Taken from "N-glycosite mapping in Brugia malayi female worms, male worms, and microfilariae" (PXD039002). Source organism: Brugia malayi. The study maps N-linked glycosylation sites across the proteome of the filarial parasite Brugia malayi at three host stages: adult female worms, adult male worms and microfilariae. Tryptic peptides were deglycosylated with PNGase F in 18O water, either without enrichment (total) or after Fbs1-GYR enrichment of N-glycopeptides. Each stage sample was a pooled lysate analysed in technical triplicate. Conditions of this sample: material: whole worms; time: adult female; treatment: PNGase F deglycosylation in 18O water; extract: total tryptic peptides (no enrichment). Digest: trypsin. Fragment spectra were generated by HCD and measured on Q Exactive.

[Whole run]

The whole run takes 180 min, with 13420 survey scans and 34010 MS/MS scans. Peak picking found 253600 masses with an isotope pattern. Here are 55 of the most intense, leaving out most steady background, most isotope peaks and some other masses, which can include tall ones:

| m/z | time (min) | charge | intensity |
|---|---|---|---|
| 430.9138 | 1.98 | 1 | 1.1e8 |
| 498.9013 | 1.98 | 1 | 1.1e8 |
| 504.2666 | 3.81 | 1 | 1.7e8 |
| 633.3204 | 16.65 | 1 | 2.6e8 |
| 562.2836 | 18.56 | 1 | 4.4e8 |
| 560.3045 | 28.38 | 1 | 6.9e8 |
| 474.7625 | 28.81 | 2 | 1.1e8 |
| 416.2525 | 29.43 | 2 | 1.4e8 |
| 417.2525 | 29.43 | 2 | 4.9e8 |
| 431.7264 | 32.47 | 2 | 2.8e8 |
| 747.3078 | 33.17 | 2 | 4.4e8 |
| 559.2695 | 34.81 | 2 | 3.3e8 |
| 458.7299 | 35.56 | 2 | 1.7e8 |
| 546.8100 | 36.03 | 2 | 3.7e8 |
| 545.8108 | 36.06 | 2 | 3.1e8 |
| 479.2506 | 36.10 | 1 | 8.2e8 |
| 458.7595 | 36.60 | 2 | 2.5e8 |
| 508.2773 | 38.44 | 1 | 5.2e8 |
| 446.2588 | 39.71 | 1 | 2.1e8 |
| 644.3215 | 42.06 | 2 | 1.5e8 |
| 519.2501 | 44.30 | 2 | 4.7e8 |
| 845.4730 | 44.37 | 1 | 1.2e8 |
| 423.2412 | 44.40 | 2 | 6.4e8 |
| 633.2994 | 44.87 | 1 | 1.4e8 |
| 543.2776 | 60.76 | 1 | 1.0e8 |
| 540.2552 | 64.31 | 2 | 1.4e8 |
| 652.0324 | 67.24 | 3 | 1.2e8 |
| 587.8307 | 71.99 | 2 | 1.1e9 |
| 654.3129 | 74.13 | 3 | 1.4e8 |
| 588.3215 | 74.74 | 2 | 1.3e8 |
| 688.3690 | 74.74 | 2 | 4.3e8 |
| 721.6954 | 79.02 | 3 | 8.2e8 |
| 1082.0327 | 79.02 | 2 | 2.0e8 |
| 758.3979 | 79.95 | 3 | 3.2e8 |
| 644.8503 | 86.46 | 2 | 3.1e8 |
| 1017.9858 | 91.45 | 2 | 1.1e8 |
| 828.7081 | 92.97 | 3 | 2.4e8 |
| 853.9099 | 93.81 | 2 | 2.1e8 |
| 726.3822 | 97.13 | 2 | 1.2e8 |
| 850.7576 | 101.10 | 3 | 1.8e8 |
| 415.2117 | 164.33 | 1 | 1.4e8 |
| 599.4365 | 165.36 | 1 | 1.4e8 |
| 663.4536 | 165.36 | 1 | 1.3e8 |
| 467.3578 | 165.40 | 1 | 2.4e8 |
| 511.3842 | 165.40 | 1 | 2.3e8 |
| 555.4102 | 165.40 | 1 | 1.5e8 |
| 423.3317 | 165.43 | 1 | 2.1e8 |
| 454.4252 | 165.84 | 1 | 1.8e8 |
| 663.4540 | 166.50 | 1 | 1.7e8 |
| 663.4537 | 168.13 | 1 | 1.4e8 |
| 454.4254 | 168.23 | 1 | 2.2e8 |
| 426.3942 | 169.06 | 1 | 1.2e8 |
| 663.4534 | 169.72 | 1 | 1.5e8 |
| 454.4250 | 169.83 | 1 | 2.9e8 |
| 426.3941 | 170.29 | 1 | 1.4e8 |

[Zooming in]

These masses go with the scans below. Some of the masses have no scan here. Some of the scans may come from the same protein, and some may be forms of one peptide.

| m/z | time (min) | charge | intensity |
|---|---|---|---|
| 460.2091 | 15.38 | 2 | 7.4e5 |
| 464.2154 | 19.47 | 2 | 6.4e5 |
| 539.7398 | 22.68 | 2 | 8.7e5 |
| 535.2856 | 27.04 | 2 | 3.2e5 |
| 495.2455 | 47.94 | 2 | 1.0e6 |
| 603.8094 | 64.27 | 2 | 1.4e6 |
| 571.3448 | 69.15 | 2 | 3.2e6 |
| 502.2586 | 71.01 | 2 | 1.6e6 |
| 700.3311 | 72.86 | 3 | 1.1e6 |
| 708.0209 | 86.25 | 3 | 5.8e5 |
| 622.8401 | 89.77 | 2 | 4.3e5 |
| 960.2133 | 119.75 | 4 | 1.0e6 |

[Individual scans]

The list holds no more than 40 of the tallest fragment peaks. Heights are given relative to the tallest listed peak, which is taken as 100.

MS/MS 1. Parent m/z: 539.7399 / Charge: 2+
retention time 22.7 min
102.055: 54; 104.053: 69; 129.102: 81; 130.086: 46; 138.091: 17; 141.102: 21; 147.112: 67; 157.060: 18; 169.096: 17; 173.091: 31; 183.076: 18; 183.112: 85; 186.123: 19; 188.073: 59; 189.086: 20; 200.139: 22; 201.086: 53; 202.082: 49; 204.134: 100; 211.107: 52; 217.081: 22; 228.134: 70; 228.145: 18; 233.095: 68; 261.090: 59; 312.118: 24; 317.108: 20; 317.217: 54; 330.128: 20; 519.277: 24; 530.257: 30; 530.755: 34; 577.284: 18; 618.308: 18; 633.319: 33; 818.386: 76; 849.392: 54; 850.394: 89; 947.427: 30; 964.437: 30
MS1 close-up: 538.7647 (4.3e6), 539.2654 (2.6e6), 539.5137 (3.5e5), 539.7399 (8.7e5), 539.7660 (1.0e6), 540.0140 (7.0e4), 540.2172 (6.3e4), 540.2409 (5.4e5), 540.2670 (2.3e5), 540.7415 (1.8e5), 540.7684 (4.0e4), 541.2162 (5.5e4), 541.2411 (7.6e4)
What each peak is: 102.055 [imm. E], 104.053 [imm. M], 129.102 [y(1)-18], 130.086 [y(1)-17], 147.112 [y(1)], 200.139 [y(2)-18], 233.095 [a(2)], 261.090 [b(2)], 312.118 [internal EAE-18], 330.128 [internal EAE], 618.308 [y(6)], 818.386 [y(8)], 947.427 [y(9)]
Assignment: MEAEAEEAAK
Estimated confidence: probable
Source protein: Proteasome subunit alpha type (bma-pas-4, A0A0I9NAI0)
Probably co-isolated: LNSENSDLGK/2 at m/z 538.77, with 204.134 [y(2)], 228.134 [b(2)], 317.217 [y(3)], 519.277 [y(5)], 633.319 [y(6)], 849.392 [y(8)]

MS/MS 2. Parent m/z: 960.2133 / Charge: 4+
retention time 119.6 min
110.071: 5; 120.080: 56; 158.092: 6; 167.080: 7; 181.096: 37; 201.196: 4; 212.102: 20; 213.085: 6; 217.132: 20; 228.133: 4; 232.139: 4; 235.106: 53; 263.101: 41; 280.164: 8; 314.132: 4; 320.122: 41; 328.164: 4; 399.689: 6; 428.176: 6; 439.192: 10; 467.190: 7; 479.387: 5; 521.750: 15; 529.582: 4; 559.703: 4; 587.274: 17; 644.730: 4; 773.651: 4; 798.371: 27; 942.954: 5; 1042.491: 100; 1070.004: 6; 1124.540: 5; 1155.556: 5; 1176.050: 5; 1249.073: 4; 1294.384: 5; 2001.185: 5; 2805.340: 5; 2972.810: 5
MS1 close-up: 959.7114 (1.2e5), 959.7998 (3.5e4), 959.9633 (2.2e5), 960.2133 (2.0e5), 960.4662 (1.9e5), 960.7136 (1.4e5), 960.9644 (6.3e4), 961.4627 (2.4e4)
What each peak is: 110.071 [imm. H], 120.080 [imm. F], 158.092 [y(1)-17], 181.096 [y(3)(2+)], 212.102 [internal PN], 213.085 [internal PD], 228.133 [internal NI], 232.139 [y(2)], 235.106 [a(2)], 263.101 [b(2)], 314.132 [internal PSE], 320.122 [b(3)], 399.689 [y(7)(2+)], 428.176 [internal PSEN], 439.192 [a(4)], 467.190 [b(4)], 521.750 [y(9)(2+)], 587.274 [y(5)], 798.371 [y(7)], 1042.491 [y(9)], 1124.540 [y(10)-17], 1249.073 [b(22)(2+)]
Assignment: DFGFPSENIIIVQEHAEPNPDFPTVPFPNPEEGR at M+2
Estimated confidence: probable
Source protein: Phosphoglucomutase/phosphomannomutase, C-terminal domain containing protein (A0A5S6PTA1)

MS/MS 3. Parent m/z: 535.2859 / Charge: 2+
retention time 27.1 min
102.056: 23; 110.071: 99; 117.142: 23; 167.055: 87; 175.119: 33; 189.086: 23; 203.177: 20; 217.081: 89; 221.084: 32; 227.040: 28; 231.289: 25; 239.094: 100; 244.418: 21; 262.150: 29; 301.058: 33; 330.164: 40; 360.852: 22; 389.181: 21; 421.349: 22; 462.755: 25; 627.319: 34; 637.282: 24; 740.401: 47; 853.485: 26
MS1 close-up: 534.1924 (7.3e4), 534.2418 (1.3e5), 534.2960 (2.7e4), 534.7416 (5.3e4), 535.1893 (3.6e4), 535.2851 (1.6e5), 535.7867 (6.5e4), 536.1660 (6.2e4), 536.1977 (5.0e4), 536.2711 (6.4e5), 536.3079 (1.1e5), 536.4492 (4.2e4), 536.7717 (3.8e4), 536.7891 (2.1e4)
What each peak is: 102.056 [imm. E], 110.071 [imm. H], 175.119 [y(1)], 189.086 [a(2)], 217.081 [b(2)], 262.150 [y(2)], 330.164 [b(3)], 627.319 [y(5)], 740.401 [y(6)], 853.485 [y(7)]
Assignment: SEIIVHESR
Estimated confidence: secure
Source protein: Bm4103 (Bm4103, A0A1I9GCJ8)

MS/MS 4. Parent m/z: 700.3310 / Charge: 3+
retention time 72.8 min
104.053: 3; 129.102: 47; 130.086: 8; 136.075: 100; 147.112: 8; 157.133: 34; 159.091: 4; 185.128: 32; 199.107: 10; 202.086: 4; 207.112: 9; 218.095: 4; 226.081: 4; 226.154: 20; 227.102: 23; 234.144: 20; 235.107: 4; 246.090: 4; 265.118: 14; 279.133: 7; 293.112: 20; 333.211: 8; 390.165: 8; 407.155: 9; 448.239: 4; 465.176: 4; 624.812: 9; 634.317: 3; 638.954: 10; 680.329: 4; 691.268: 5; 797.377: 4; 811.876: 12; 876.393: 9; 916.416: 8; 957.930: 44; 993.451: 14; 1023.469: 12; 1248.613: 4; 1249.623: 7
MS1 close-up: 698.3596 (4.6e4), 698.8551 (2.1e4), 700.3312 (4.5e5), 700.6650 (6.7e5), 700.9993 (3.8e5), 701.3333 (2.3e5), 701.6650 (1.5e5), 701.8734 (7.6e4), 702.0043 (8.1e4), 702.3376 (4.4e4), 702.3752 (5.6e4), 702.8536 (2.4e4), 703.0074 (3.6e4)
What each peak is: 104.053 [imm. M], 129.102 [y(1)-18], 130.086 [y(1)-17], 136.075 [imm. Y], 147.112 [y(1)], 157.133 [a(2)], 159.091 [imm. W], 185.128 [b(2)], 199.107 [internal EP-28], 207.112 [internal AY-28], 218.095 [internal NM-28], 226.154 [internal PK], 227.102 [internal EP], 234.144 [y(2)], 235.107 [internal AY], 246.090 [internal NM], 265.118 [internal YE-28], 293.112 [internal YE], 333.211 [y(3)], 390.165 [internal PEY], 407.155 [internal YEN], 448.239 [y(4)], 465.176 [internal YWD], 624.812 [y(10)(2+)], 634.317 [y(5)], 638.954 [y(15)(3+)], 680.329 [y(11)-18(2+)], 691.268 [internal PEYWD], 797.377 [y(6)], 811.876 [y(13)(2+)], 876.393 [y(14)(2+)], 957.930 [y(15)(2+)], 993.451 [y(16)(2+)], 1023.469 [y(8)], 1248.613 [y(10)]
Assignment: LAYENMEPKPEYWDVSK
Estimated confidence: secure
Source protein: Phosphoglucomutase/phosphomannomutase, C-terminal domain containing protein (A0A5S6PTA1)

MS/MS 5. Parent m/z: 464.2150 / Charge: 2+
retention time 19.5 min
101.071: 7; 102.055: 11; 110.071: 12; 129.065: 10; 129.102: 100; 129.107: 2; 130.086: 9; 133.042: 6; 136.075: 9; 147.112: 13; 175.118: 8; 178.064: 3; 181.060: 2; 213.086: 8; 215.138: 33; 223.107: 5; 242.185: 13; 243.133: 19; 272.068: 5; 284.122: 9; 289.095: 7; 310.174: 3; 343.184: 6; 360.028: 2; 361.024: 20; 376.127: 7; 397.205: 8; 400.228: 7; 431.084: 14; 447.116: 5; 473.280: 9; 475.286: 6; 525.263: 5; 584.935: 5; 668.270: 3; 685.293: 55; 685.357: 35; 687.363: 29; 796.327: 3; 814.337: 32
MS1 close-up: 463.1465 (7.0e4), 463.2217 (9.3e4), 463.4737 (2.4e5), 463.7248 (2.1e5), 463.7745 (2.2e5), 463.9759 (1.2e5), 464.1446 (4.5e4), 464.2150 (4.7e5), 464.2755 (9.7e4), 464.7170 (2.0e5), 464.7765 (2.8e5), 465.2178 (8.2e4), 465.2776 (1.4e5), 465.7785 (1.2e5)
What each peak is: 101.071 [imm. Q], 102.055 [imm. E], 129.102 [y(1)-18], 130.086 [y(1)-17], 133.042 [imm. C(cam)], 136.075 [imm. Y], 147.112 [y(1)], 215.138 [a(2)], 243.133 [b(2)], 310.174 [y(2)], 376.127 [internal C[Carbamidomethyl]QS], 397.205 [y(3)], 525.263 [y(4)], 668.270 [y(5)-17], 685.293 [y(5)], 796.327 [y(6)-18], 814.337 [y(6)]
Assignment: IEC[Carbamidomethyl]QSYK
Estimated confidence: secure
Source protein: Proteasome subunit alpha type (bma-pas-4, A0A0I9NAI0)

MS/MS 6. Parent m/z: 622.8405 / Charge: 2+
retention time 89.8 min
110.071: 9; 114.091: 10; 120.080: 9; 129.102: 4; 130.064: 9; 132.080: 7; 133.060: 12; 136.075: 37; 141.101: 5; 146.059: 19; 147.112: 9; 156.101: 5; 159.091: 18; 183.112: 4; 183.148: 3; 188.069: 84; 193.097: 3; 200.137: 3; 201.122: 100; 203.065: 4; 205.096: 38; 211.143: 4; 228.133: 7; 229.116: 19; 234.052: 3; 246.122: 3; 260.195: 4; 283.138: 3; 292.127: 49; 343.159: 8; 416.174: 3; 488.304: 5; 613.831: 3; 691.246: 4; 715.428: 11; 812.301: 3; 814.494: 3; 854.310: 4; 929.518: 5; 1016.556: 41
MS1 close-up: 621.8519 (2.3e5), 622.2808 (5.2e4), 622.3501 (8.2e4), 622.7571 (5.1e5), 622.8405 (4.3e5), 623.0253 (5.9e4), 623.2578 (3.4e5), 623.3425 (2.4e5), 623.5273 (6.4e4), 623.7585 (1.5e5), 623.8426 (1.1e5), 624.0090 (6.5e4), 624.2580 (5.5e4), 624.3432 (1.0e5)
What each peak is: 129.102 [y(1)-18], 147.112 [y(1)], 201.122 [a(2)], 229.116 [b(2)], 260.195 [y(2)], 343.159 [internal NID], 416.174 [internal SDVN], 488.304 [y(4)], 613.831 [p-18(2+)], 715.428 [y(6)], 814.494 [y(7)], 929.518 [y(8)], 1016.556 [y(9)]
Assignment: DISDVNIDILK
Estimated confidence: secure
Source protein: DAGKc domain-containing protein (Bma-cerk-1, A0A4E9FJB7)

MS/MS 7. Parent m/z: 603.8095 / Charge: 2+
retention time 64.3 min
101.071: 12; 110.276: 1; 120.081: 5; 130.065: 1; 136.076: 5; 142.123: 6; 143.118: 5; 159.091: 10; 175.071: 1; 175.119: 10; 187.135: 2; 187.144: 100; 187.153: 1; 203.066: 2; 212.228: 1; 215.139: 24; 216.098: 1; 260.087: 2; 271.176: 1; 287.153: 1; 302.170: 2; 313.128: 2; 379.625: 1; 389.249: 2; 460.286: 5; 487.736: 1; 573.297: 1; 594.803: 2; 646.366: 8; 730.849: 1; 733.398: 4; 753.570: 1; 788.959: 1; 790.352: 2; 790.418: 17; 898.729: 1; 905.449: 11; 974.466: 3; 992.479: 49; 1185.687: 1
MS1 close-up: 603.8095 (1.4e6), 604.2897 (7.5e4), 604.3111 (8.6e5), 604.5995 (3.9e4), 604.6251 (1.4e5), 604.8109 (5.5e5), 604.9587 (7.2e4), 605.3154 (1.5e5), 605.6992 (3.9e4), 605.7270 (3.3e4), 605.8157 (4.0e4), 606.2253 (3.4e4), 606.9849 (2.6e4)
What each peak is: 159.091 [imm. W], 175.071 [internal SD-28], 175.119 [y(1)], 187.144 [a(2)], 203.066 [internal SD], 215.139 [b(2)], 260.087 [internal SDG], 271.176 [y(2)-17], 302.170 [b(3)], 389.249 [y(3)], 460.286 [y(4)], 487.736 [y(9)-18(2+)], 594.803 [p-18(2+)], 646.366 [y(5)], 733.398 [y(6)], 790.418 [y(7)], 905.449 [y(8)], 974.466 [y(9)-18], 992.479 [y(9)]
Assignment: TLSDGSWATIR
Estimated confidence: secure
Source protein: Phosphoglucomutase/phosphomannomutase, C-terminal domain containing protein (A0A5S6PTA1)

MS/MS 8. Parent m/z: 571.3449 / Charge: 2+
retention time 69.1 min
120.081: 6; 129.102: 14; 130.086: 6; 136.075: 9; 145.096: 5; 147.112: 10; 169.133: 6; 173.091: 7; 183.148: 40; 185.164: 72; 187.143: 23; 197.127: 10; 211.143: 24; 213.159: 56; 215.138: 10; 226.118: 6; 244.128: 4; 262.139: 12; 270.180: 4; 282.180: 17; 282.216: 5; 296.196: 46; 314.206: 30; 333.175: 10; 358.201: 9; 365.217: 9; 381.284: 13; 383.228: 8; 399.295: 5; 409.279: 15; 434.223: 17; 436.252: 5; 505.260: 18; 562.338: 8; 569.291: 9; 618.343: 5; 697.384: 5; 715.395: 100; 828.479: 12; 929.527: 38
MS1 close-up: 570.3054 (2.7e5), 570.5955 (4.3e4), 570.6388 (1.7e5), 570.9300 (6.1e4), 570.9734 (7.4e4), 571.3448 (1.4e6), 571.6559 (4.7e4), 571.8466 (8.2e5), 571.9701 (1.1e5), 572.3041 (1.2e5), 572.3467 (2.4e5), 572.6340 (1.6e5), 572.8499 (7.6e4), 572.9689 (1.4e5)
What each peak is: 129.102 [y(1)-18], 130.086 [y(1)-17], 145.096 [internal AT-28], 147.112 [y(1)], 173.091 [internal AT], 183.148 [internal IP-28], 185.164 [a(2)], 187.143 [internal LT-28], 197.127 [internal LT-18], 211.143 [internal IP], 213.159 [b(2)], 215.138 [internal LT], 244.128 [y(2)-18], 262.139 [y(2)], 282.180 [internal PIA], 296.196 [b(3)-18], 314.206 [b(3)], 333.175 [y(3)], 358.201 [y(7)(2+)], 383.228 [internal PIAT], 409.279 [b(4)-18], 434.223 [y(4)], 505.260 [y(5)], 562.338 [p-18(2+)], 569.291 [internal PIATAD], 618.343 [y(6)], 697.384 [y(7)-18], 715.395 [y(7)], 828.479 [y(8)], 929.527 [y(9)]
Assignment: VLTIPIATADK
Estimated confidence: secure
Source protein: Phosphoglucomutase/phosphomannomutase, C-terminal domain containing protein (A0A5S6PTA1)

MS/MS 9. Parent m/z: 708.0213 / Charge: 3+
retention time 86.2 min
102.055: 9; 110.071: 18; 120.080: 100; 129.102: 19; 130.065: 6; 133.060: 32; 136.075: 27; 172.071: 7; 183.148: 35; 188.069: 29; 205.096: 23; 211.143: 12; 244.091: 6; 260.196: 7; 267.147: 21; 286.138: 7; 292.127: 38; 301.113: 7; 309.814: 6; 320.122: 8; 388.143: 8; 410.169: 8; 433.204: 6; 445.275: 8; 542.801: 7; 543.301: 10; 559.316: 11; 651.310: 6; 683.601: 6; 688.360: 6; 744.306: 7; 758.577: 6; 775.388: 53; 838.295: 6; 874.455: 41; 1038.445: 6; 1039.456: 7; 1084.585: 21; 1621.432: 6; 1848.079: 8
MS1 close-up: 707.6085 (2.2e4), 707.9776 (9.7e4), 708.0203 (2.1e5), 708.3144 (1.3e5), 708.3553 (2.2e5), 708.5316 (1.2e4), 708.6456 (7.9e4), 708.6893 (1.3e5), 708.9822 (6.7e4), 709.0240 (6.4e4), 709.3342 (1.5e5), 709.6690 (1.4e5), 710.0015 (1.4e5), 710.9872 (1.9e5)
What each peak is: 102.055 [imm. E], 120.080 [imm. F], 129.102 [y(1)-18], 172.071 [internal GN], 183.148 [internal PI-28], 211.143 [internal PI], 244.091 [internal NE], 260.196 [y(2)], 267.147 [a(2)], 286.138 [internal DGL], 301.113 [internal GNE], 320.122 [internal FDG], 388.143 [internal SGNE], 410.169 [b(3)], 433.204 [internal FDGL], 445.275 [y(4)], 542.801 [y(10)(2+)], 559.316 [y(5)], 651.310 [b(6)], 688.360 [y(6)], 775.388 [y(7)], 874.455 [y(8)], 1038.445 [b(10)], 1039.456 [b(10) isotope], 1084.585 [y(10)]
Assignment: FFDGLASGNEPIVSENGQLK
Estimated confidence: probable
Source protein: Bm4103 (Bm4103, A0A1I9GCJ8)

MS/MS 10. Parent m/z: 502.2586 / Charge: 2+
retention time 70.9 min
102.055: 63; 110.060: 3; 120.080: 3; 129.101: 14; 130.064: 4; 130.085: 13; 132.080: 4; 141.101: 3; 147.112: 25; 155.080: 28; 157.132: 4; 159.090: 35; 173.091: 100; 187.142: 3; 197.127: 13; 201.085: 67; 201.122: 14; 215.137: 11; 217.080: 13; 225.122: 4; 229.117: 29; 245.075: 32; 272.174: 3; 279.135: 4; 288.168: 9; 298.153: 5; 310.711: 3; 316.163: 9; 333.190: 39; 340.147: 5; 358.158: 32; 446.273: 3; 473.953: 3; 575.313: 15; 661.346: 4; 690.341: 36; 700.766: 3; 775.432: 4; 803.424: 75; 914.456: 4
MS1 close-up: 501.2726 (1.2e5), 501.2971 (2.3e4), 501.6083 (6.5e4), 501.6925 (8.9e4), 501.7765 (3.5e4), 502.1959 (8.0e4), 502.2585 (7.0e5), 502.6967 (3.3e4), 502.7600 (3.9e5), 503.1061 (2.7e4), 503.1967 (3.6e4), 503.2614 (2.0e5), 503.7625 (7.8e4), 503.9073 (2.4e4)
What each peak is: 102.055 [imm. E], 129.101 [y(1)-18], 130.085 [y(1)-17], 147.112 [y(1)], 159.090 [imm. W], 173.091 [a(2)], 201.085 [b(2)], 201.122 [internal ID-28], 217.080 [internal DE-28], 229.117 [internal ID], 245.075 [internal DE], 316.163 [y(2)-17], 333.190 [y(2)], 340.147 [internal EID-18], 358.158 [internal EID], 446.273 [y(3)], 575.313 [y(4)], 690.341 [y(5)], 803.424 [y(6)], 914.456 [y(7)-18]
Assignment: AEIDELWK
Estimated confidence: secure
Source protein: Phosphoglucomutase/phosphomannomutase, C-terminal domain containing protein (A0A5S6PTA1)

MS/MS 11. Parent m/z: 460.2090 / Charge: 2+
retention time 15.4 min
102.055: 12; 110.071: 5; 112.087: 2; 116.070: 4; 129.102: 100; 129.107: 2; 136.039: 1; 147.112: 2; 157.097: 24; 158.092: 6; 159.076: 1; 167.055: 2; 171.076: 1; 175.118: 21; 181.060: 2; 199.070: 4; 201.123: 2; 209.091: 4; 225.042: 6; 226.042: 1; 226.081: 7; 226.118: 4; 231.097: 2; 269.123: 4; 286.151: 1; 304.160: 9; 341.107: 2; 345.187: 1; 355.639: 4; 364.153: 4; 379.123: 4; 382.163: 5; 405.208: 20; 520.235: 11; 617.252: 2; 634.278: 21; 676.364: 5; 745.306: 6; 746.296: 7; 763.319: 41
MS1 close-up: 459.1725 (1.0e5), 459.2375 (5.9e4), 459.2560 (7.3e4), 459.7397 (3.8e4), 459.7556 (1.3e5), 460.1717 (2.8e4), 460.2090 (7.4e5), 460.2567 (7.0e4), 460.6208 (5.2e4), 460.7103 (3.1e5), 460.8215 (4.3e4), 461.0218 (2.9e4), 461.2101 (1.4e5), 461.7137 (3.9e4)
What each peak is: 102.055 [imm. E], 112.087 [imm. R-17], 129.102 [a(2)], 157.097 [b(2)], 158.092 [y(1)-17], 175.118 [y(1)], 231.097 [internal TE], 286.151 [y(2)-18], 304.160 [y(2)], 382.163 [y(6)(2+)], 405.208 [y(3)], 520.235 [y(4)], 617.252 [y(5)-17], 634.278 [y(5)], 746.296 [y(6)-17], 763.319 [y(6)]
Assignment: GVENDTER
Estimated confidence: secure
Source protein: Bm4103 (Bm4103, A0A1I9GCJ8)

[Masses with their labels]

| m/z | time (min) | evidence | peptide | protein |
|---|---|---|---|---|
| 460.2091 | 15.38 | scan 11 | GVENDTER | Bm4103 (A0A1I9GCJ8) |
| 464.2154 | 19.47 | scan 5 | IEC[Carbamidomethyl]QSYK | bma-pas-4 |
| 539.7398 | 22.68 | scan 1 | MEAEAEEAAK | bma-pas-4 |
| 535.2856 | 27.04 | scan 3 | SEIIVHESR | Bm4103 (A0A1I9GCJ8) |
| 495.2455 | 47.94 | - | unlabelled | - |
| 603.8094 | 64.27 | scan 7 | TLSDGSWATIR | Phosphoglucomutase/phosphomannomutase, C-terminal domain containing protein (A0A5S6PTA1) |
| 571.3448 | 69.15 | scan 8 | VLTIPIATADK | Phosphoglucomutase/phosphomannomutase, C-terminal domain containing protein (A0A5S6PTA1) |
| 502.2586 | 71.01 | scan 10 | AEIDELWK | Phosphoglucomutase/phosphomannomutase, C-terminal domain containing protein (A0A5S6PTA1) |
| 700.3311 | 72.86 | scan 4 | LAYENMEPKPEYWDVSK | Phosphoglucomutase/phosphomannomutase, C-terminal domain containing protein (A0A5S6PTA1) |
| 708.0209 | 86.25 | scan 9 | FFDGLASGNEPIVSENGQLK | Bm4103 (A0A1I9GCJ8) |
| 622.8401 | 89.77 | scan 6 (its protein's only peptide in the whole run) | DISDVNIDILK | Bma-cerk-1 (rests on one peptide) |
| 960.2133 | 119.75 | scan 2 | DFGFPSENIIIVQEHAEPNPDFPTVPFPNPEEGR at M+2 | Phosphoglucomutase/phosphomannomutase, C-terminal domain containing protein (A0A5S6PTA1) |

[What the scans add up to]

- Scans 1 and 5: 2 peptides of Proteasome subunit alpha type (bma-pas-4, A0A0I9NAI0). These scans cover residues 90-96 and 244-253 of its 258 residues.
- Scans 2, 4, 7, 8 and 10: 5 peptides of Phosphoglucomutase/phosphomannomutase, C-terminal domain containing protein (A0A5S6PTA1). These scans cover residues 22-29, 177-193, 250-283, 285-295 and 526-536 of its 591 residues.
- Scans 3, 9 and 11: 3 peptides of Bm4103 (Bm4103, A0A1I9GCJ8). These scans cover residues 153-181 and 316-323 of its 336 residues.